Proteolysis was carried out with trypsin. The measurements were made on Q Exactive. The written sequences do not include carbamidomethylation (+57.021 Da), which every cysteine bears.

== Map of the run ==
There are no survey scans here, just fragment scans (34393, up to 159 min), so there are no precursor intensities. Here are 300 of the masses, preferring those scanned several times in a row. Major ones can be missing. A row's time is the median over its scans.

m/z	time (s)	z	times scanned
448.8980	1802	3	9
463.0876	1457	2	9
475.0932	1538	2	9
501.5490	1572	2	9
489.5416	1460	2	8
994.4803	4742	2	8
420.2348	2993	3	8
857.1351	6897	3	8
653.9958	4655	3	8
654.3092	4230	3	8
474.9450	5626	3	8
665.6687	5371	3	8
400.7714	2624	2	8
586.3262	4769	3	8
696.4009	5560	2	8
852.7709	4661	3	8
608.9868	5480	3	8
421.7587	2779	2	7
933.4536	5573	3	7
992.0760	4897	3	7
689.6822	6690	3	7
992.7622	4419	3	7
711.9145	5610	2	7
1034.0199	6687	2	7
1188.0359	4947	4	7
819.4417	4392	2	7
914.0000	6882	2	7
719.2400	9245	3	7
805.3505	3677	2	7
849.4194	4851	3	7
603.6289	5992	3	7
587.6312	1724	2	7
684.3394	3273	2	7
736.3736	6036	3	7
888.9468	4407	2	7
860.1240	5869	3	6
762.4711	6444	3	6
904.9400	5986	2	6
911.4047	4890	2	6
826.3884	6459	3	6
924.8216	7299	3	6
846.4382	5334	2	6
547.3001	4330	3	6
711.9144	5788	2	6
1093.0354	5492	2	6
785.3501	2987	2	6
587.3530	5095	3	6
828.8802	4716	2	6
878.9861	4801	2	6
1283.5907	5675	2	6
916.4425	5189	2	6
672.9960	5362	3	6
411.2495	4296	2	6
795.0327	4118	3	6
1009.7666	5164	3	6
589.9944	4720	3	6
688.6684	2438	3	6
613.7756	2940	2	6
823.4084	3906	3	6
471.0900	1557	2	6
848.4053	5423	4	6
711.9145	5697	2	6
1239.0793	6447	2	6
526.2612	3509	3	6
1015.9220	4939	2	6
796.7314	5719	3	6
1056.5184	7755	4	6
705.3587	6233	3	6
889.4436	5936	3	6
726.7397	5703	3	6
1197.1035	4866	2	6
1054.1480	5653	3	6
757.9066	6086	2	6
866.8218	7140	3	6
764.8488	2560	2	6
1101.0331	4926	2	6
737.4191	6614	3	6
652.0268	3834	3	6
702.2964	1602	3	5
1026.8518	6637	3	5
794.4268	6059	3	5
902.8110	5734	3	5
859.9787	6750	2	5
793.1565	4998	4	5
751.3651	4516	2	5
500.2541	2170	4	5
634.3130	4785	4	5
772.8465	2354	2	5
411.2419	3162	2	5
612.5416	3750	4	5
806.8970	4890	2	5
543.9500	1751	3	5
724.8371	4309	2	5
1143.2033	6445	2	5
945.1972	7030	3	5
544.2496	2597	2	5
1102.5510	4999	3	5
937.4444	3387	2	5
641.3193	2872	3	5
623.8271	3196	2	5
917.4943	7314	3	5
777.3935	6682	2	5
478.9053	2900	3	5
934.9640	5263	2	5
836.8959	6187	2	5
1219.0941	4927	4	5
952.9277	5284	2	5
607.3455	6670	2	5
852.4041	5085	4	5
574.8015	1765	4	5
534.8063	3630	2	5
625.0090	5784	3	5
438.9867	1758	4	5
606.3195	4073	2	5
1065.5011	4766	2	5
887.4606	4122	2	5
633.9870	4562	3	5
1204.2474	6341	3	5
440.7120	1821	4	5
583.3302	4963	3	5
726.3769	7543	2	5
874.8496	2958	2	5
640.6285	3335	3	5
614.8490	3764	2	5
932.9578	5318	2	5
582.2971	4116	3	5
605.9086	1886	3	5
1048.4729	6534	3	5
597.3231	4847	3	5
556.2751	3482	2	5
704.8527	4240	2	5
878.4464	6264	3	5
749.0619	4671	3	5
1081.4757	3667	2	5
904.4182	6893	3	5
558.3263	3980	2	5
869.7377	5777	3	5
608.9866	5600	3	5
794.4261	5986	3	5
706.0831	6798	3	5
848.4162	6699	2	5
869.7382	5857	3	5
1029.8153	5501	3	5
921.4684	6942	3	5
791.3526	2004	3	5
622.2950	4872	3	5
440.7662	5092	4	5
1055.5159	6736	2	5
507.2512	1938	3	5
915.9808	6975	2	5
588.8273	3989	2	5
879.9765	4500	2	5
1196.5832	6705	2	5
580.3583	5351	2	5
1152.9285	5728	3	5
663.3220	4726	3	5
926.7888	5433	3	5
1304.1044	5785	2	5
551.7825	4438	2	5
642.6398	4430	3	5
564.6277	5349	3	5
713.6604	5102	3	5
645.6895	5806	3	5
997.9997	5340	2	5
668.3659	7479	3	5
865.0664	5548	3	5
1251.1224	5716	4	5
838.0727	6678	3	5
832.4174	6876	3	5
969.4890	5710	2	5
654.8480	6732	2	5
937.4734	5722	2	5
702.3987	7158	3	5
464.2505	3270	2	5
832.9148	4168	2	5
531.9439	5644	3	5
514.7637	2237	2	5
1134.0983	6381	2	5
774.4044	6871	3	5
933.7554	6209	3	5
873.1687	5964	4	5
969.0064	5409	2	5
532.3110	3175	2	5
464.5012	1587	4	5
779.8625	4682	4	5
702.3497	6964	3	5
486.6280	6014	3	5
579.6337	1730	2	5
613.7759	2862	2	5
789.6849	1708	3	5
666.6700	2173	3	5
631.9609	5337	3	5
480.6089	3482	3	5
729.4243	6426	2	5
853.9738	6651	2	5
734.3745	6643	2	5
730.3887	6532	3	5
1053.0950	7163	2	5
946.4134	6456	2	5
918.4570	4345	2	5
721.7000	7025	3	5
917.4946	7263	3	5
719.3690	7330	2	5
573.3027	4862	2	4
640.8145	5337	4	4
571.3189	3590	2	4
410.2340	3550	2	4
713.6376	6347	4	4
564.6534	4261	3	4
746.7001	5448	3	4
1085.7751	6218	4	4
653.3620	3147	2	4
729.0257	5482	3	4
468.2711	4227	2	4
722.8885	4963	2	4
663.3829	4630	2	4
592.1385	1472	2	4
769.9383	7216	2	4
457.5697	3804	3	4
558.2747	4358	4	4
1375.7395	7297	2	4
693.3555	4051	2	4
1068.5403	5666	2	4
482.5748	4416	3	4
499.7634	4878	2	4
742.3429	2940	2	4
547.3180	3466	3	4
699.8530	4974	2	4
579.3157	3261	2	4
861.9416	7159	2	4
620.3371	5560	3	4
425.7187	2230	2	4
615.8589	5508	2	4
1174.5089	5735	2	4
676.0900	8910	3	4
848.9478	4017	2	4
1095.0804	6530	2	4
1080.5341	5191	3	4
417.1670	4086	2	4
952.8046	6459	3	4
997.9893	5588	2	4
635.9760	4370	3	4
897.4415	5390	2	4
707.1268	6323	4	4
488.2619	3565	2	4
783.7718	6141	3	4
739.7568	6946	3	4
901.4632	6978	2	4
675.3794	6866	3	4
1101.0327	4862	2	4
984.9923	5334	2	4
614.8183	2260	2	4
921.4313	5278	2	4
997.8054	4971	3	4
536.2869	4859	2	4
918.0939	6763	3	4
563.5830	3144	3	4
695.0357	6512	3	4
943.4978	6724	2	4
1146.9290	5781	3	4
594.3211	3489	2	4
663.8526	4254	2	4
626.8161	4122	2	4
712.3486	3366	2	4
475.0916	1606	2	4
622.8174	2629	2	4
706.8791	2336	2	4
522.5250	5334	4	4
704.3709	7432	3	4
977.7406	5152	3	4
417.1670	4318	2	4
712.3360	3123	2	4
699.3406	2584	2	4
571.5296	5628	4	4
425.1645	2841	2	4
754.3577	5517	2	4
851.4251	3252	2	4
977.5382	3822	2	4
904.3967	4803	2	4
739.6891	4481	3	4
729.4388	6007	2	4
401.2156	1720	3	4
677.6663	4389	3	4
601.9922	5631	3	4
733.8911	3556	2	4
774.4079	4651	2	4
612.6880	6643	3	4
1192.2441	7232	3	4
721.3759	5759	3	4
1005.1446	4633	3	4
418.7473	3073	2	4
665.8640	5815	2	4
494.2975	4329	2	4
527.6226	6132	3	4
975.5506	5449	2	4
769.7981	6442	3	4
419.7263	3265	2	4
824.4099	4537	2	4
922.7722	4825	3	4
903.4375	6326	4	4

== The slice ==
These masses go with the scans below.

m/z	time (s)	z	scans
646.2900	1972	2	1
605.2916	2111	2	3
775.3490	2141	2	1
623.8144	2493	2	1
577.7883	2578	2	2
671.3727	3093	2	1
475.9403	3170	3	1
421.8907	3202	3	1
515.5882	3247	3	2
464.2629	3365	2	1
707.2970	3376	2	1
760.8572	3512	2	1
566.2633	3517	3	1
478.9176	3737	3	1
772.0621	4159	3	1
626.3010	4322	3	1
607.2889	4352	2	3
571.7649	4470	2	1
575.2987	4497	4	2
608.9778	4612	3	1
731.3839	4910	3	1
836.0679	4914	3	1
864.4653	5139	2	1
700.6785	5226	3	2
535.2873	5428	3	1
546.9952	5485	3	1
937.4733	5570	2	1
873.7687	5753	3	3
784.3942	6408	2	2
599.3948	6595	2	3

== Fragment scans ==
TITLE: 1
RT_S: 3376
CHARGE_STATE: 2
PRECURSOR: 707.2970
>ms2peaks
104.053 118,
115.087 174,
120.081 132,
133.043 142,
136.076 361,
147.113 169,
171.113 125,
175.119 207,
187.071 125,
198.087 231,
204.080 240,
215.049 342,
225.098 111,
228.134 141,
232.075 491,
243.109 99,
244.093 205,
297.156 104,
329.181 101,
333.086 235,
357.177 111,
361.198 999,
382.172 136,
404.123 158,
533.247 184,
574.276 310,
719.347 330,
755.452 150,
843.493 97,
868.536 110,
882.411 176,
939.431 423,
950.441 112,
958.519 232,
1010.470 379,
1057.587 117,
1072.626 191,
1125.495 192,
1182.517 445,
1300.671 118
What it could be: {"ACGDAGYSVGDWR": 0.99}
Assigned peaks: 133.043 immonium C(cam), 136.076 immonium Y, 175.119 y1, 187.071 DA internal, 204.080 a2, 232.075 b2, 244.093 GDA internal, 333.086 CGD internal, 361.198 y2, 404.123 b4, 533.247 y4, 719.347 y6, 882.411 y7, 939.431 y8, 1010.470 y9, 1125.495 y10, 1182.517 y11

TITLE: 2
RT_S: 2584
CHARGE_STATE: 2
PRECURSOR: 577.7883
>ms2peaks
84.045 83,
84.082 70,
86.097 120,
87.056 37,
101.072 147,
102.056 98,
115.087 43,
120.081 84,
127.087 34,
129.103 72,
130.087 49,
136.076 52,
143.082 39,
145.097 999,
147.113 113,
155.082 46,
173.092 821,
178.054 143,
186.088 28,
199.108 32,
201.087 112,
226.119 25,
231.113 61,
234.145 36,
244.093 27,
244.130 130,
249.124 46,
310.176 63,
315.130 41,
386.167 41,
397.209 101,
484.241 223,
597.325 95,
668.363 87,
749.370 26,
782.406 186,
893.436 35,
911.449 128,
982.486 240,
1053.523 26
What it could be: {"TAAENALSSYK": 0.99}
Assigned peaks: 84.045 immonium E-H2O, 84.082 immonium K-NH3, 86.097 immonium L/I, 87.056 immonium N, 102.056 immonium E, 115.087 AA-CO internal, 129.103 y1-H2O, 130.087 y1-NH3, 136.076 immonium Y, 143.082 AA internal, 145.097 a2, 147.113 y1, 155.082 b2-H2O, 173.092 b2, 186.088 NA internal, 201.087 AE internal, 226.119 b3-H2O, 244.093 EN internal, 244.130 b3, 310.176 y2, 315.130 AEN internal, 386.167 AAEN internal, 397.209 y3, 484.241 y4, 597.325 y5, 668.363 y6, 782.406 y7, 893.436 y8-H2O, 911.449 y8, 982.486 y9, 1053.523 y10

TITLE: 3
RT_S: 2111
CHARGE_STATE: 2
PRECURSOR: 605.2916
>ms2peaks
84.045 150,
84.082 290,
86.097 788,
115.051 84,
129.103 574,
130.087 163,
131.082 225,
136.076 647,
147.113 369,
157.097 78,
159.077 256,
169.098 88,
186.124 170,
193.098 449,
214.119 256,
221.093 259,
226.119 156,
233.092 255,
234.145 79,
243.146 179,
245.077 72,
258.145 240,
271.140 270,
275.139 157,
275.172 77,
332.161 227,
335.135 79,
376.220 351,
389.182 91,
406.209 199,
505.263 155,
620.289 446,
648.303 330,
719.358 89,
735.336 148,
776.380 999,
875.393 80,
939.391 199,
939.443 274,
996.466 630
What it could be: {"GGVGYGVDETQK": 0.99}
Assigned peaks: 84.045 immonium E-H2O, 84.082 immonium K-NH3, 115.051 b2, 129.103 y1-H2O, 130.087 y1-NH3, 136.076 immonium Y, 147.113 y1, 157.097 GV internal, 186.124 a3, 193.098 GY-CO internal, 214.119 b3, 221.093 GY internal, 243.146 a4, 245.077 DE internal, 258.145 y2-NH3, 271.140 b4, 275.172 y2, 376.220 y3, 505.263 y4, 620.289 y5, 719.358 y6, 776.380 y7, 939.443 y8, 996.466 y9

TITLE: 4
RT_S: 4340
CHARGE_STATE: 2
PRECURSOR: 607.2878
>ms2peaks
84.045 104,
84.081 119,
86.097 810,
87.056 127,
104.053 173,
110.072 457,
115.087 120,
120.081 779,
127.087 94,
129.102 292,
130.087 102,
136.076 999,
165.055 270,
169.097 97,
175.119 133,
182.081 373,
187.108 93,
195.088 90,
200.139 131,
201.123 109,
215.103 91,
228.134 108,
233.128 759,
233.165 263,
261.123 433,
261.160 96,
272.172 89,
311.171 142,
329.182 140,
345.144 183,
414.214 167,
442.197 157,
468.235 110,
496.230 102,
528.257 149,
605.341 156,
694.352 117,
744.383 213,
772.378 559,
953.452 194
What it could be: {"YLHGGPFPYY": 0.99}
Assigned peaks: 86.097 immonium L/I, 110.072 immonium H, 120.081 immonium F, 136.076 immonium Y, 182.081 y1, 195.088 HG internal, 233.128 PY-CO internal, 261.123 PY internal, 345.144 y2, 414.214 b3, 442.197 y3, 528.257 b5, 744.383 a7, 772.378 b7

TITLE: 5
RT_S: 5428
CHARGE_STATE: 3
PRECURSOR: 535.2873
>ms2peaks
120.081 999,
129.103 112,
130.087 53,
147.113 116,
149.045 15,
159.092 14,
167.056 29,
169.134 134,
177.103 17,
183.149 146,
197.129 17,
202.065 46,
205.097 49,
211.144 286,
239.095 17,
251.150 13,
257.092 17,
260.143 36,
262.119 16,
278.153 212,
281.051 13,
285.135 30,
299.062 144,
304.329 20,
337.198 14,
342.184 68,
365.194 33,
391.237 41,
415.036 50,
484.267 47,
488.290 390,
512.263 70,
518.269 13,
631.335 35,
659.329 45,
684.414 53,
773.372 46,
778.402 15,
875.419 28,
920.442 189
What it could be: {"FGGLHFFNPVPLMK": 0.99}
Assigned peaks: 120.081 immonium F, 129.103 y1-H2O, 130.087 y1-NH3, 147.113 y1, 169.134 PV-CO internal, 177.103 a2, 183.149 PL-CO internal, 197.129 PV internal, 205.097 b2, 211.144 PL internal, 251.150 LH internal, 260.143 y2-H2O, 262.119 b3, 278.153 y2, 285.135 HF internal, 342.184 PLM internal, 365.194 GGLH internal, 391.237 y3, 484.267 a5, 488.290 y4, 512.263 b5, 631.335 a6, 659.329 b6, 684.414 y6, 920.442 b8

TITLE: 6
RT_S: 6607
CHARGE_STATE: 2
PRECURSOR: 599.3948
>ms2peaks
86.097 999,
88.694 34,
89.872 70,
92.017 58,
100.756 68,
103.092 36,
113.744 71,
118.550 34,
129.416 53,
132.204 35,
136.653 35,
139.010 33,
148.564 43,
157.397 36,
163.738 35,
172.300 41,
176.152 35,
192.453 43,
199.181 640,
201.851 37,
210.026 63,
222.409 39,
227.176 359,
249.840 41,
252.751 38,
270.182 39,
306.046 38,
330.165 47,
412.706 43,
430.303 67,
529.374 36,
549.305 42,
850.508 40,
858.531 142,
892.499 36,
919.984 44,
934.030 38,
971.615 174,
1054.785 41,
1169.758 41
What it could be: {"ILLSELVGLLK": 0.90}
Assigned peaks: 86.097 immonium L/I, 199.181 a2, 227.176 b2, 270.182 LVG internal, 330.165 LSE internal, 430.303 y4, 529.374 y5, 858.531 y8, 971.615 y9

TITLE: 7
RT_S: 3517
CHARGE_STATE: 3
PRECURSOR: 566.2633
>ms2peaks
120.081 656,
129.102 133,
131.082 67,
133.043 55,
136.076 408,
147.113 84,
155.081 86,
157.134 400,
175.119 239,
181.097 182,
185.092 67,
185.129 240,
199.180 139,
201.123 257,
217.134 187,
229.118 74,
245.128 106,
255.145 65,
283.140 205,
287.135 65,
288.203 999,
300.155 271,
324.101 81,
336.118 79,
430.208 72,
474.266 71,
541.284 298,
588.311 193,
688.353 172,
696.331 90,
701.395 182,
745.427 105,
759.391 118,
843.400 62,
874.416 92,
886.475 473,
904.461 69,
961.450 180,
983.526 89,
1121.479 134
What it could be: {"LADIYCSDAFGTAHR": 0.99}
Assigned peaks: 120.081 immonium F, 133.043 immonium C(cam), 136.076 immonium Y, 157.134 a2, 175.119 y1, 185.129 b2, 201.123 DI-CO internal, 229.118 DI internal, 300.155 b3, 324.101 YC internal, 541.284 y5, 688.353 y6, 759.391 y7, 874.416 y8, 961.450 y9, 1121.479 y10
Another precursor seems to contribute: FPGQLNADLR (2+, m/z 565.80): 245.128 b2, 288.203 y2, 430.208 b4, 474.266 y4, 588.311 y5, 701.395 y6, 843.400 b8, 886.475 y8, 983.526 y9

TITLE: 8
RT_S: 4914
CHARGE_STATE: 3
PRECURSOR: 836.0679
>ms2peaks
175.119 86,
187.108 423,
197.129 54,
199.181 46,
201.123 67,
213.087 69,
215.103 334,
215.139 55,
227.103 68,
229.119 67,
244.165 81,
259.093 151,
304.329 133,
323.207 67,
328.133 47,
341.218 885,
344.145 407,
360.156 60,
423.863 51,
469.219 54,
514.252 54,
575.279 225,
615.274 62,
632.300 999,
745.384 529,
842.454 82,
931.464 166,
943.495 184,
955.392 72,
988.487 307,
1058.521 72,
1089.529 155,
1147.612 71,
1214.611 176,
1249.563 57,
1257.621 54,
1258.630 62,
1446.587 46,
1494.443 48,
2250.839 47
What it could be: {"FPSHFLLNTEACTGWIGPSSER": 0.99}
Assigned peaks: 175.119 y1, 341.218 LLN internal, 469.219 b4, 575.279 y5, 615.274 y6-NH3, 632.300 y6, 745.384 y7, 842.454 b7, 931.464 y8, 988.487 y9, 1089.529 y10, 1249.563 y11, 1257.621 b11, 1258.630 b11 iso1

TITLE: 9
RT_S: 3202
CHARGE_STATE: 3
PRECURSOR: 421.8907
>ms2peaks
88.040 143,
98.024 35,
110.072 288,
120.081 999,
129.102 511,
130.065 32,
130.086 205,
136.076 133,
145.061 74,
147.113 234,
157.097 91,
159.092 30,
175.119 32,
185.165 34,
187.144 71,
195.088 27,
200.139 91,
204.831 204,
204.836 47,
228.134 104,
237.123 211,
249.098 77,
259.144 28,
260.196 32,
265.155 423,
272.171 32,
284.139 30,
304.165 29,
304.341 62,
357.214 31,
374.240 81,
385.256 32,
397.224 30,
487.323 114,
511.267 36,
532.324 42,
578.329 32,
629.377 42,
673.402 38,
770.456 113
What it could be: {"NNQHPWLNIK": 0.99}
Assigned peaks: 110.072 immonium H, 129.102 y1-H2O, 130.086 y1-NH3, 147.113 y1, 159.092 immonium W, 260.196 y2, 357.214 y3-NH3, 374.240 y3, 397.224 PWL internal, 487.323 y4, 511.267 PWLN internal, 673.402 y5, 770.456 y6

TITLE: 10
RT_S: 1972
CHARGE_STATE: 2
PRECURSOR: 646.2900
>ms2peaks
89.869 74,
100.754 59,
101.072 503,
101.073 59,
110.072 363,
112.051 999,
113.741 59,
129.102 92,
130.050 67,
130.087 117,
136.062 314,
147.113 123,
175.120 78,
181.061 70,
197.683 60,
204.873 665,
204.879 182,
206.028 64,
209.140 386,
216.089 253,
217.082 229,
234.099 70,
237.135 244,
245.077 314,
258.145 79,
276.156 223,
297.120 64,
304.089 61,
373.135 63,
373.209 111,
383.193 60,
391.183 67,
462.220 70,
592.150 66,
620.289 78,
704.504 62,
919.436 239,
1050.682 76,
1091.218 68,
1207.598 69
What it could be: {"DEQGELSAADEK": 0.90}
Assigned peaks: 101.072 immonium Q, 129.102 y1-H2O, 130.087 y1-NH3, 147.113 y1, 217.082 a2, 245.077 b2, 258.145 y2-H2O, 276.156 y2, 373.135 b3, 391.183 y3, 462.220 y4, 620.289 y6, 919.436 y9

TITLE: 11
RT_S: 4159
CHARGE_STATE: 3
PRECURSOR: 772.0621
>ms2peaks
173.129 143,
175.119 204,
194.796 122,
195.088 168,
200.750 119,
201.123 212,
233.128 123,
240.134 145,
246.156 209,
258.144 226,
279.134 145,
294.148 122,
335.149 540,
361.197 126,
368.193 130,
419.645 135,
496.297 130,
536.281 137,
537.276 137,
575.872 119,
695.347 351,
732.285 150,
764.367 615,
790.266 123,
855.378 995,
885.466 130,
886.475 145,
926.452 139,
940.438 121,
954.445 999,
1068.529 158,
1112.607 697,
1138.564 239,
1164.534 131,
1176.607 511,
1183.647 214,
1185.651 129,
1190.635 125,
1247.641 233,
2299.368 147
What it could be: {"HGLTQSACVIAPSTLHISFM(+15.99)K": 0.90}
Assigned peaks: 195.088 b2, 294.148 y2, 536.281 PSTLH internal, 537.276 b5, 695.347 b7, 855.378 b8, 926.452 a9, 954.445 b9, 1112.607 y10-CH4SO, 1138.564 b11, 1176.607 y10, 1183.647 y11-CH4SO, 1247.641 y11

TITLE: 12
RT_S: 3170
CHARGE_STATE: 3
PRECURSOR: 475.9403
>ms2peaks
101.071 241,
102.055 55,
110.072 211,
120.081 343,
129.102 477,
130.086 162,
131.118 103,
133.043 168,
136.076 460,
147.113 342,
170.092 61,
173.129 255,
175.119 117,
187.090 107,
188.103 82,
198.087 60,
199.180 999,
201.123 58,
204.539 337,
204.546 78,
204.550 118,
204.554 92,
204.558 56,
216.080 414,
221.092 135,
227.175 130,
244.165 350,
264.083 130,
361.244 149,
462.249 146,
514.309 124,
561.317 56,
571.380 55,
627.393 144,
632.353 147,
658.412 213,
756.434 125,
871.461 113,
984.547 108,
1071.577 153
What it could be: {"LIQSLDEIRNPK": 0.99}
Assigned peaks: 101.071 immonium Q, 102.055 immonium E, 129.102 y1-H2O, 130.086 y1-NH3, 147.113 y1, 199.180 a2, 227.175 b2, 244.165 y2, 514.309 y4, 627.393 y5, 756.434 y6, 871.461 y7, 984.547 y8, 1071.577 y9

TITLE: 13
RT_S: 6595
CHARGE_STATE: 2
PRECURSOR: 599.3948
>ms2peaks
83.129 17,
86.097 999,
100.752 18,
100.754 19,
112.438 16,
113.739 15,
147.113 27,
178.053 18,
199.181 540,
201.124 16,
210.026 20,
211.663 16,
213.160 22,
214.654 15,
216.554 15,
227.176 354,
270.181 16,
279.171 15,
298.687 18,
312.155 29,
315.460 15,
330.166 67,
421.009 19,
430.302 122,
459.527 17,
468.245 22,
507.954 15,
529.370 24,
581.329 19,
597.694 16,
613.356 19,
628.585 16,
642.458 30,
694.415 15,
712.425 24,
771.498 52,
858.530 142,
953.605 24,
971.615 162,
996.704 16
Same precursor as scan 6 and at about the same time. The peaks in common include scan 6's b2, y4, y5, y8 and y9.
What it could be: {"ILLSELVGLLK": 0.99}
Assigned peaks: 86.097 immonium L/I, 147.113 y1, 199.181 a2, 201.124 LS internal, 213.160 LV internal, 227.176 b2, 270.181 LVG internal, 312.155 LSE-H2O internal, 330.166 LSE internal, 430.302 y4, 529.370 y5, 642.458 y6, 771.498 y7, 858.530 y8, 953.605 y9-H2O, 971.615 y9

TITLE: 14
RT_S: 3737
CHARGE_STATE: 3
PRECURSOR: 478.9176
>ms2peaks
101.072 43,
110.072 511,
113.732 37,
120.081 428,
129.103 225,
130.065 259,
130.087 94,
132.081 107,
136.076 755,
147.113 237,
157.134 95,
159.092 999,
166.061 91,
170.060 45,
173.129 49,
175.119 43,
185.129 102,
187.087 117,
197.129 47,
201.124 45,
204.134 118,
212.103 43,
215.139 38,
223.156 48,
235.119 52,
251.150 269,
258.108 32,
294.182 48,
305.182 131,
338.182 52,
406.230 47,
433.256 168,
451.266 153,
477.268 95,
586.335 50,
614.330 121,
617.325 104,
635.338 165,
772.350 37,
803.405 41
What it could be: {"HLSLYWGTATTGK": 0.99}
Assigned peaks: 110.072 immonium H, 129.103 y1-H2O, 130.087 y1-NH3, 136.076 immonium Y, 147.113 y1, 159.092 immonium W, 173.129 LS-CO internal, 201.124 LS internal, 204.134 y2, 223.156 a2, 251.150 b2, 305.182 y3, 338.182 b3, 406.230 y4, 433.256 b4-H2O, 451.266 b4, 477.268 y5, 586.335 a5, 614.330 b5, 617.325 y7-H2O, 635.338 y7, 803.405 y8-H2O

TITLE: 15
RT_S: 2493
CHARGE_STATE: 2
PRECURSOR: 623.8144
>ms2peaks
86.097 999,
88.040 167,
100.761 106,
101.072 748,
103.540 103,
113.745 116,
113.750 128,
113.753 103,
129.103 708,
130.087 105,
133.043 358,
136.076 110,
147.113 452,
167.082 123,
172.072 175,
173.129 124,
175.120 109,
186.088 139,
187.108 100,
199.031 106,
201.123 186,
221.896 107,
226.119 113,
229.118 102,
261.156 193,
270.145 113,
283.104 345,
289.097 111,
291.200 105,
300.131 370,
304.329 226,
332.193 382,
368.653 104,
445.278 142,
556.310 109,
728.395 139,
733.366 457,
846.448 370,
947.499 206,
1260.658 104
What it could be: {"NGQTLCQLANK": 0.99}
Assigned peaks: 86.097 immonium L/I, 101.072 immonium Q, 129.103 y1-H2O, 130.087 y1-NH3, 133.043 immonium C(cam), 147.113 y1, 172.072 b2, 186.088 GQ internal, 261.156 y2, 283.104 b3-NH3, 289.097 CQ internal, 300.131 b3, 332.193 y3, 445.278 y4, 556.310 y5-NH3, 733.366 y6, 846.448 y7, 947.499 y8

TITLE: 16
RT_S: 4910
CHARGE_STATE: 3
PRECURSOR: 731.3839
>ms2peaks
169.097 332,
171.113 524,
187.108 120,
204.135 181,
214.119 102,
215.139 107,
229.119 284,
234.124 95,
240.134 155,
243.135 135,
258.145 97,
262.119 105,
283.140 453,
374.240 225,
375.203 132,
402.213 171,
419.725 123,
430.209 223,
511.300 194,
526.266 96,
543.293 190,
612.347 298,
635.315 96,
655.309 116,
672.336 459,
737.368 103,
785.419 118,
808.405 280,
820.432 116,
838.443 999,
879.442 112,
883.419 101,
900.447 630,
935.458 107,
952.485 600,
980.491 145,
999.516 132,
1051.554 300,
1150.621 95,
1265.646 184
What it could be: {"AAPANFLEIDVVNPETHGLGK": 0.98}
Assigned peaks: 169.097 AP internal, 171.113 GL internal, 187.108 y2-NH3, 204.135 y2, 214.119 VN internal, 215.139 LE-CO internal, 229.119 ID internal, 234.124 NF-CO internal, 240.134 b3, 243.135 LE internal, 262.119 NF internal, 283.140 PAN internal, 374.240 y4, 375.203 NFL internal, 419.725 y8++, 430.209 PANF internal, 511.300 y5, 543.293 PANFL internal, 612.347 y6, 635.315 PETHGL internal, 672.336 PANFLE internal, 820.432 y8-H2O, 838.443 y8, 935.458 y9-NH3, 952.485 y9, 1051.554 y10, 1150.621 y11, 1265.646 y12

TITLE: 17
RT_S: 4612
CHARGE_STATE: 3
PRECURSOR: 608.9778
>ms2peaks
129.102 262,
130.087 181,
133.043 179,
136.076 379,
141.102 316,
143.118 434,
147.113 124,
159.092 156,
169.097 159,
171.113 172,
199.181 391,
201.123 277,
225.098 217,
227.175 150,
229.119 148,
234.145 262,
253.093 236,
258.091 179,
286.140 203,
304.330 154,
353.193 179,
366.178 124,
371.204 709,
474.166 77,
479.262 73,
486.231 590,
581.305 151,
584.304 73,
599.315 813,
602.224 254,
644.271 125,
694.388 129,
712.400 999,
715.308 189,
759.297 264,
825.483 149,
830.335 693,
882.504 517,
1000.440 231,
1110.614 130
What it could be: {"APCSEGIDLGIIIDHSK": 0.98}
Assigned peaks: 129.102 y1-H2O, 130.087 y1-NH3, 133.043 immonium C(cam), 141.102 a2, 143.118 GI-CO internal, 147.113 y1, 169.097 b2, 171.113 GI internal, 199.181 II-CO internal, 201.123 ID-CO internal, 225.098 HS internal, 227.175 II internal, 229.119 ID internal, 234.145 y2, 253.093 DH internal, 258.091 PC internal, 286.140 GID internal, 353.193 y3-H2O, 366.178 IDH internal, 371.204 y3, 474.166 PCSE internal, 479.262 IIDH internal, 486.231 y4, 581.305 y5-H2O, 599.315 y5, 602.224 b6, 644.271 PCSEGI internal, 694.388 y6-H2O, 712.400 y6, 715.308 b7, 825.483 y7, 830.335 b8, 882.504 y8, 1000.440 b10, 1110.614 y10

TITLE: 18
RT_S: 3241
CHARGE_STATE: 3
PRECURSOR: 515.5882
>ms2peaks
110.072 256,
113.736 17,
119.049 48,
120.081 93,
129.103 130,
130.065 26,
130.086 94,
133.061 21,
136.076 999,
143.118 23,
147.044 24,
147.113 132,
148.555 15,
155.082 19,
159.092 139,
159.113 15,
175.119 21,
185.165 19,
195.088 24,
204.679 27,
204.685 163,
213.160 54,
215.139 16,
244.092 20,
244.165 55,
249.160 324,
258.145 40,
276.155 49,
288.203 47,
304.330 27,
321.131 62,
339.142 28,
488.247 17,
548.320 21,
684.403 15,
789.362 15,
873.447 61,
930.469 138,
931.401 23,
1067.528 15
What it could be: {"YISNHGPLSNWEK": 0.90}
Assigned peaks: 110.072 immonium H, 129.103 y1-H2O, 130.086 y1-NH3, 136.076 immonium Y, 147.113 y1, 155.082 GP internal, 159.092 immonium W, 195.088 HG internal, 249.160 a2, 258.145 y2-H2O, 276.155 y2, 321.131 SNH-H2O internal, 339.142 SNH internal, 873.447 y7, 930.469 y8, 1067.528 y9

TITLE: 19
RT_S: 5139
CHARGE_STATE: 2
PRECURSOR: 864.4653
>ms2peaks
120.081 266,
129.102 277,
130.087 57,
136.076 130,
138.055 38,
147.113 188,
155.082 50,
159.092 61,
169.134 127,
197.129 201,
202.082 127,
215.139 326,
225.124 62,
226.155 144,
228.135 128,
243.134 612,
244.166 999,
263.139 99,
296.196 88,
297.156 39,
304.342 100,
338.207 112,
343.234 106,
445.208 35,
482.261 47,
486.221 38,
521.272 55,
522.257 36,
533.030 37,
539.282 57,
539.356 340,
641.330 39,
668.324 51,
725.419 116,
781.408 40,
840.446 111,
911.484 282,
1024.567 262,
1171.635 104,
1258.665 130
What it could be: {"ELLNSFLADGEPVVPK": 0.99}
Assigned peaks: 120.081 immonium F, 129.102 y1-H2O, 130.087 y1-NH3, 147.113 y1, 169.134 PV-CO internal, 197.129 PV internal, 202.082 NS internal, 215.139 a2, 225.124 b2-H2O, 226.155 y2-H2O, 228.135 LN internal, 243.134 b2, 244.166 y2, 296.196 PVV internal, 338.207 b3-H2O, 343.234 y3, 539.282 b5-H2O, 539.356 y5, 725.419 y7, 840.446 y8, 911.484 y9, 1024.567 y10, 1171.635 y11, 1258.665 y12

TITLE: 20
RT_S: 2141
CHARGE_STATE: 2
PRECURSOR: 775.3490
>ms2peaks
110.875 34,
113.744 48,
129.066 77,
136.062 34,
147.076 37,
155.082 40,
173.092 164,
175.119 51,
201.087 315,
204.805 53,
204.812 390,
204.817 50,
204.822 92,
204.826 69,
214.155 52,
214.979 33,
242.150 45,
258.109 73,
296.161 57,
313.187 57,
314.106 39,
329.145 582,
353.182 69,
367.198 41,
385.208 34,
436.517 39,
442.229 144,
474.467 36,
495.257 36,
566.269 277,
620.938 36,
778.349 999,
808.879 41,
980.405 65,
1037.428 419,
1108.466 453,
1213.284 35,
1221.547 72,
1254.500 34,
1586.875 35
What it could be: {"AEQLAGSDPDYNNR": 0.99}
Assigned peaks: 129.066 AG internal, 173.092 a2, 175.119 y1, 201.087 b2, 214.155 QL-CO internal, 242.150 QL internal, 258.109 EQ internal, 313.187 QLA internal, 329.145 b3, 442.229 b4, 495.257 b5-H2O, 566.269 y4, 778.349 y6, 980.405 y8, 1037.428 y9, 1108.466 y10, 1221.547 y11

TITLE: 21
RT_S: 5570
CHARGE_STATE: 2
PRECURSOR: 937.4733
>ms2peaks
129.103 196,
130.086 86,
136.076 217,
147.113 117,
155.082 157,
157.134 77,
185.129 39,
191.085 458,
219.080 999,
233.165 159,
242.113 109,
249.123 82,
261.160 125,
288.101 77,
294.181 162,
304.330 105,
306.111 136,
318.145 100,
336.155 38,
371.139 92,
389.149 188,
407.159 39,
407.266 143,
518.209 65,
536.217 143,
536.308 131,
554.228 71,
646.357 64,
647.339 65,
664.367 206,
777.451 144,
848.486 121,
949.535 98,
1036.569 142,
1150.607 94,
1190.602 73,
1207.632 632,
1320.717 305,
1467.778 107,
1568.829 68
What it could be: none found

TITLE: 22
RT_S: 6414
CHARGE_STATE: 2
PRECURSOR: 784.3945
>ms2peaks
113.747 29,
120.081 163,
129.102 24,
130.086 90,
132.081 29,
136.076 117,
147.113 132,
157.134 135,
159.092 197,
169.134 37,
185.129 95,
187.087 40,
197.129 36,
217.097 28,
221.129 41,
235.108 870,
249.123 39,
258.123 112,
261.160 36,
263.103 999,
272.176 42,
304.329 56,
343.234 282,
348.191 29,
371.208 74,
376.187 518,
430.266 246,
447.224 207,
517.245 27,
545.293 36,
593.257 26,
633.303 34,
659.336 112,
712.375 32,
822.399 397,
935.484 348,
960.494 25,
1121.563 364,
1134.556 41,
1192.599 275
What it could be: {"DFLAWLYNDSPVK": 0.99}
Assigned peaks: 120.081 immonium F, 129.102 y1-H2O, 130.086 y1-NH3, 136.076 immonium Y, 147.113 y1, 157.134 LA-CO internal, 159.092 immonium W, 169.134 PV-CO internal, 185.129 LA internal, 197.129 PV internal, 235.108 a2, 258.123 AW internal, 261.160 FL internal, 263.103 b2, 343.234 y3, 348.191 a3, 371.208 LAW internal, 376.187 b3, 430.266 y4, 447.224 b4, 545.293 y5, 633.303 b5, 659.336 y6, 822.399 y7, 935.484 y8, 1121.563 y9, 1192.599 y10

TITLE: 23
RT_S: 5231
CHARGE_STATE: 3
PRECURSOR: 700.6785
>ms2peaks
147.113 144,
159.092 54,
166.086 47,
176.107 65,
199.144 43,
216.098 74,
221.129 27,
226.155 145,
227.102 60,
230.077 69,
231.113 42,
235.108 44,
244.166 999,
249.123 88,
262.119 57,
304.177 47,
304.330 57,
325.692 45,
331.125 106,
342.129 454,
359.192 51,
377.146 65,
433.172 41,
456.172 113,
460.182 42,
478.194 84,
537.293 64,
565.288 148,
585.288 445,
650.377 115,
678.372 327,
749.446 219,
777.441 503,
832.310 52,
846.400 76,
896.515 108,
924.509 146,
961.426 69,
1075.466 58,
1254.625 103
What it could be: no peptide assigned

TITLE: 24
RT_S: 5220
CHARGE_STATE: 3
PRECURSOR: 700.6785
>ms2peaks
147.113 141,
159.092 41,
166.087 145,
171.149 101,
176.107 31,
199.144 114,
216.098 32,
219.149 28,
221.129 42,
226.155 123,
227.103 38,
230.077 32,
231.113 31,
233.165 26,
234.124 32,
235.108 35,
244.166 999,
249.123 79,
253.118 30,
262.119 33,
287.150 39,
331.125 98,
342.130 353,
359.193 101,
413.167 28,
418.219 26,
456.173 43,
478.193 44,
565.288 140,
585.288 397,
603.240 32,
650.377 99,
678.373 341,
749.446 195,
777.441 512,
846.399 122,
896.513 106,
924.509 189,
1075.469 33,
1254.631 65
What it could be: none found

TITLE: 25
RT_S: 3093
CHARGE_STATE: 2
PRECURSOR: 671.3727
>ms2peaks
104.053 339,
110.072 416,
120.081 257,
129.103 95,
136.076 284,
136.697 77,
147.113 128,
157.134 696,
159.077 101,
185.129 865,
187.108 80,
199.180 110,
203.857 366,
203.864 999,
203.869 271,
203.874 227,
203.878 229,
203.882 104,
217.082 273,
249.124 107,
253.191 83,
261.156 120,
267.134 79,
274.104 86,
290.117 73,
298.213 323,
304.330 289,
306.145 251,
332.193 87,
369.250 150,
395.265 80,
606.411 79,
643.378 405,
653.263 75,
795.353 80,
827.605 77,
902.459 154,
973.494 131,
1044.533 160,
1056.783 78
What it could be: {"ALLAAGSDPTIANK": 0.99}
Assigned peaks: 129.103 y1-H2O, 147.113 y1, 157.134 a2, 185.129 b2, 261.156 y2, 298.213 b3, 332.193 y3, 369.250 b4, 643.378 y6, 902.459 y9, 973.494 y10, 1044.533 y11

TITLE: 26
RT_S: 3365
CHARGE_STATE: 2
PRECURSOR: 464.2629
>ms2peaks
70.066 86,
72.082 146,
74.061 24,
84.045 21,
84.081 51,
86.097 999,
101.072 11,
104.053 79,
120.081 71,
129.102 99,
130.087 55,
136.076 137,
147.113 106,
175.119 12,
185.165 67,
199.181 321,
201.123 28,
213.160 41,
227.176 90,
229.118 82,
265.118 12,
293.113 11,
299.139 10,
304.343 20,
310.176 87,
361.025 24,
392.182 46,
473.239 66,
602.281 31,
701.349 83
What it could be: {"LLVEYYK": 0.99}
Assigned peaks: 72.082 immonium V, 84.045 immonium E-H2O, 84.081 immonium K-NH3, 86.097 immonium L/I, 129.102 y1-H2O, 130.087 y1-NH3, 136.076 immonium Y, 147.113 y1, 185.165 LV-CO internal, 199.181 a2, 201.123 VE-CO internal, 213.160 LV internal, 227.176 b2, 229.118 VE internal, 265.118 EY-CO internal, 293.113 EY internal, 310.176 y2, 392.182 VEY internal, 473.239 y3, 602.281 y4, 701.349 y5

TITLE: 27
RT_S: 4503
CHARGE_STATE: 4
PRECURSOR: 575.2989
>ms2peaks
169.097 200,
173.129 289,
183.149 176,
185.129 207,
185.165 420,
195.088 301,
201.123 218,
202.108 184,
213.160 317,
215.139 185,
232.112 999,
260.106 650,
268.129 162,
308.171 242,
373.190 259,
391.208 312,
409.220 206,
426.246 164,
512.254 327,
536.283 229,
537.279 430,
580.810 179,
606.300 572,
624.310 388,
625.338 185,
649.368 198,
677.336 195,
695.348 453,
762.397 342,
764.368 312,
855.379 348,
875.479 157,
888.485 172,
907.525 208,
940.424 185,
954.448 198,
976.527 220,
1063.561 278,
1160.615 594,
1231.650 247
Against scan 11, the neutral mass is about 16.00 Da lighter. Shared peaks include scan 11's b2, b5, b7, b8 and b9. Shifted by that mass: that scan's y10 to 1160.615, y11 to 1231.650.
What it could be: {"HGLTQSACVIAPSTLHISFMK": 0.99}
Assigned peaks: 169.097 AP internal, 173.129 IS-CO internal, 185.129 IA internal, 185.165 VI-CO internal, 195.088 b2, 201.123 IS internal, 213.160 VI internal, 215.139 LT internal, 232.112 CV-CO internal, 260.106 CV internal, 308.171 b3, 373.190 y6-NH3++, 391.208 b4-H2O, 409.220 b4, 512.254 y4, 536.283 PSTLH internal, 537.279 b5, 580.810 y10++, 606.300 b6-H2O, 624.310 b6, 625.338 y5, 649.368 PSTLHI internal, 677.336 b7-H2O, 695.348 b7, 762.397 y6, 855.379 b8, 875.479 y7, 954.448 b9, 976.527 y8, 1063.561 y9, 1160.615 y10, 1231.650 y11

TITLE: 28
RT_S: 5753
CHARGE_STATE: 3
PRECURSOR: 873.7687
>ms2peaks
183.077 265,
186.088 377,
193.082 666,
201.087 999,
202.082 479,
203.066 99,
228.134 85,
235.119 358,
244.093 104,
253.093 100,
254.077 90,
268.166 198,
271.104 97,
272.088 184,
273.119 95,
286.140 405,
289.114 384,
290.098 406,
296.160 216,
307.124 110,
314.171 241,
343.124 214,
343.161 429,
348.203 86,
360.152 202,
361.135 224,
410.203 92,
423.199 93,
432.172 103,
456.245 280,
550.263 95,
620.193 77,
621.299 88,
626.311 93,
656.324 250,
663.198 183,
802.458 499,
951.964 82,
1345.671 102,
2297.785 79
What it could be: {"EAIGGIDPHLMFPSIHDAVVAAANSS": 0.60}
Assigned peaks: 183.077 b2-H2O, 186.088 AN internal, 193.082 y2, 201.087 b2, 202.082 NS internal, 228.134 IGG internal, 235.119 PH internal, 253.093 HD internal, 273.119 ANS internal, 286.140 GID internal, 289.114 y3-H2O, 290.098 y3-NH3, 296.160 b3-H2O, 307.124 y3, 314.171 b3, 343.161 GGID internal, 348.203 PHL internal, 360.152 y4-H2O, 361.135 y4-NH3, 410.203 b5-H2O, 423.199 HDAV internal, 432.172 y5-NH3, 550.263 PSIHD internal, 621.299 PSIHDA internal, 626.311 PHLMF internal, 656.324 b7

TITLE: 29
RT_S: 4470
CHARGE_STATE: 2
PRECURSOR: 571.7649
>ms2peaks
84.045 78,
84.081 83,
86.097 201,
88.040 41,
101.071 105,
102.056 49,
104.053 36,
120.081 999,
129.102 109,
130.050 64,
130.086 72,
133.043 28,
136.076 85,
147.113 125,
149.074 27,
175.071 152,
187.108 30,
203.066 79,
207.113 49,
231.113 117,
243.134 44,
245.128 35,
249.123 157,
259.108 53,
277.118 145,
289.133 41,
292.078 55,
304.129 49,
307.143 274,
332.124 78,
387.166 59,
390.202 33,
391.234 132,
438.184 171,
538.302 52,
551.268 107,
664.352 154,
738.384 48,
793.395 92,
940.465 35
What it could be: {"DSFELLMCK": 0.99}
Assigned peaks: 84.045 immonium E-H2O, 84.081 immonium K-NH3, 86.097 immonium L/I, 88.040 a1, 102.056 immonium E, 104.053 immonium M, 120.081 immonium F, 129.102 y1-H2O, 130.086 y1-NH3, 133.043 immonium C(cam), 147.113 y1, 175.071 a2, 203.066 b2, 243.134 EL internal, 249.123 FE-CO internal, 259.108 FE-H2O internal, 277.118 FE internal, 289.133 y2-H2O, 292.078 MC internal, 307.143 y2, 332.124 b3-H2O, 390.202 FEL internal, 438.184 y3, 551.268 y4, 664.352 y5, 793.395 y6, 940.465 y7

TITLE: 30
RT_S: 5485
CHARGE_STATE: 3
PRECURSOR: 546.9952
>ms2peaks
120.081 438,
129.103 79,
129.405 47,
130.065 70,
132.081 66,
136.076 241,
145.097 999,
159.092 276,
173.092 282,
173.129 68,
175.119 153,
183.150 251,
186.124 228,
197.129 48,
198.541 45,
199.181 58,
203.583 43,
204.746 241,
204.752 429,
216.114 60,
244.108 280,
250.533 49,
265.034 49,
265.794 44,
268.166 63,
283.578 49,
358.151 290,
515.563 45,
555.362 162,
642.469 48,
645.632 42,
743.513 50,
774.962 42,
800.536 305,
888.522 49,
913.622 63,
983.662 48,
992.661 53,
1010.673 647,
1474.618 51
What it could be: {"TAGWNVPIGTLLRLK": 0.90}
Assigned peaks: 129.103 y1-H2O, 145.097 a2, 159.092 immonium W, 173.092 b2, 197.129 VP internal, 216.114 GW-CO internal, 244.108 GW internal, 268.166 PIG internal, 358.151 GWN internal, 642.469 y5, 743.513 y6, 800.536 y7, 913.622 y8, 992.661 y9-H2O, 1010.673 y9

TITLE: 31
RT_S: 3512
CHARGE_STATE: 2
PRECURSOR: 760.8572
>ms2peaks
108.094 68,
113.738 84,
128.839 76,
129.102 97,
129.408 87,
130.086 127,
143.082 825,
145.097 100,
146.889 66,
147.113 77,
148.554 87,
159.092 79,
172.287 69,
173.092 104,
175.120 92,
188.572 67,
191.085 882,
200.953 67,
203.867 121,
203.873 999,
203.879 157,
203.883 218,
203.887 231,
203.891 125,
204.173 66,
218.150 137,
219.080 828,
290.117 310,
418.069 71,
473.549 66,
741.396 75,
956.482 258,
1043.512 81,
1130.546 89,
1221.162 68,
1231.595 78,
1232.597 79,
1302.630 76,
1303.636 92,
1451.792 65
What it could be: {"SMATSSTNYFNVAK": 0.99}
Assigned peaks: 129.102 y1-H2O, 130.086 y1-NH3, 145.097 AT-CO internal, 147.113 y1, 173.092 AT internal, 191.085 a2, 218.150 y2, 219.080 b2, 290.117 b3, 741.396 y6, 956.482 y8, 1043.512 y9, 1130.546 y10, 1231.595 y11, 1232.597 y11 iso1, 1302.630 y12, 1303.636 y12 iso1

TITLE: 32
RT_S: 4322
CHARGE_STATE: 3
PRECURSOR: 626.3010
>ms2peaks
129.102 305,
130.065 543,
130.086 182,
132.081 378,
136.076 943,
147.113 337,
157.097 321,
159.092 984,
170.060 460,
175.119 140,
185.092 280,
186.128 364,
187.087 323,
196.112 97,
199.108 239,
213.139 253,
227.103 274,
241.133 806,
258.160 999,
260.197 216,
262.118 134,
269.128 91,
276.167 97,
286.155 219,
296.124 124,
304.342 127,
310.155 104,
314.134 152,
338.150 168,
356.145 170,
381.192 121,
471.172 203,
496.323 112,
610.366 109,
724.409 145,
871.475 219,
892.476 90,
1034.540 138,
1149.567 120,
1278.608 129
What it could be: {"WVSPEEDYFNNHVLK": 0.99}
Assigned peaks: 129.102 y1-H2O, 130.086 y1-NH3, 136.076 immonium Y, 147.113 y1, 157.097 SP-CO internal, 159.092 immonium W, 185.092 SP internal, 199.108 PE-CO internal, 227.103 PE internal, 258.160 a2, 260.197 y2, 262.118 FN internal, 286.155 b2, 296.124 SPE-H2O internal, 314.134 SPE internal, 356.145 PEE internal, 471.172 PEED internal, 496.323 y4, 610.366 y5, 724.409 y6, 871.475 y7, 1034.540 y8, 1149.567 y9, 1278.608 y10

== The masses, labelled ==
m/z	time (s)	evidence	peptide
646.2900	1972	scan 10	DEQGELSAADEK
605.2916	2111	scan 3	GGVGYGVDETQK
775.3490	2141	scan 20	AEQLAGSDPDYNNR
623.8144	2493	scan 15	NGQTLCQLANK
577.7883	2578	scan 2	TAAENALSSYK
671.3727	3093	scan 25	ALLAAGSDPTIANK
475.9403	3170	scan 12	LIQSLDEIRNPK
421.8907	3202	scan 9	NNQHPWLNIK
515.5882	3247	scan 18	YISNHGPLSNWEK
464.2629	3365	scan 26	LLVEYYK
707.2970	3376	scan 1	ACGDAGYSVGDWR
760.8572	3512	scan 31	SMATSSTNYFNVAK
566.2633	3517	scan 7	LADIYCSDAFGTAHR
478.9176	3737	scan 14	HLSLYWGTATTGK
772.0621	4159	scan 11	HGLTQSACVIAPSTLHISFM(+15.99)K
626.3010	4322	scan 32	WVSPEEDYFNNHVLK
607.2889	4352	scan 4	YLHGGPFPYY
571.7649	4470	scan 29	DSFELLMCK
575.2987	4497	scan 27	HGLTQSACVIAPSTLHISFMK
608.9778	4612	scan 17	APCSEGIDLGIIIDHSK
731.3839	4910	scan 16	AAPANFLEIDVVNPETHGLGK
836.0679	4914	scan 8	FPSHFLLNTEACTGWIGPSSER
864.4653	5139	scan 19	ELLNSFLADGEPVVPK
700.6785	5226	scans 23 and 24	unassigned
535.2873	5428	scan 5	FGGLHFFNPVPLMK
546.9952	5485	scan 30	TAGWNVPIGTLLRLK
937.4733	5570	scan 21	unassigned
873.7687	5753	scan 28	EAIGGIDPHLMFPSIHDAVVAAANSS (uncertain)
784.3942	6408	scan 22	DFLAWLYNDSPVK
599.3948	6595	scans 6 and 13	ILLSELVGLLK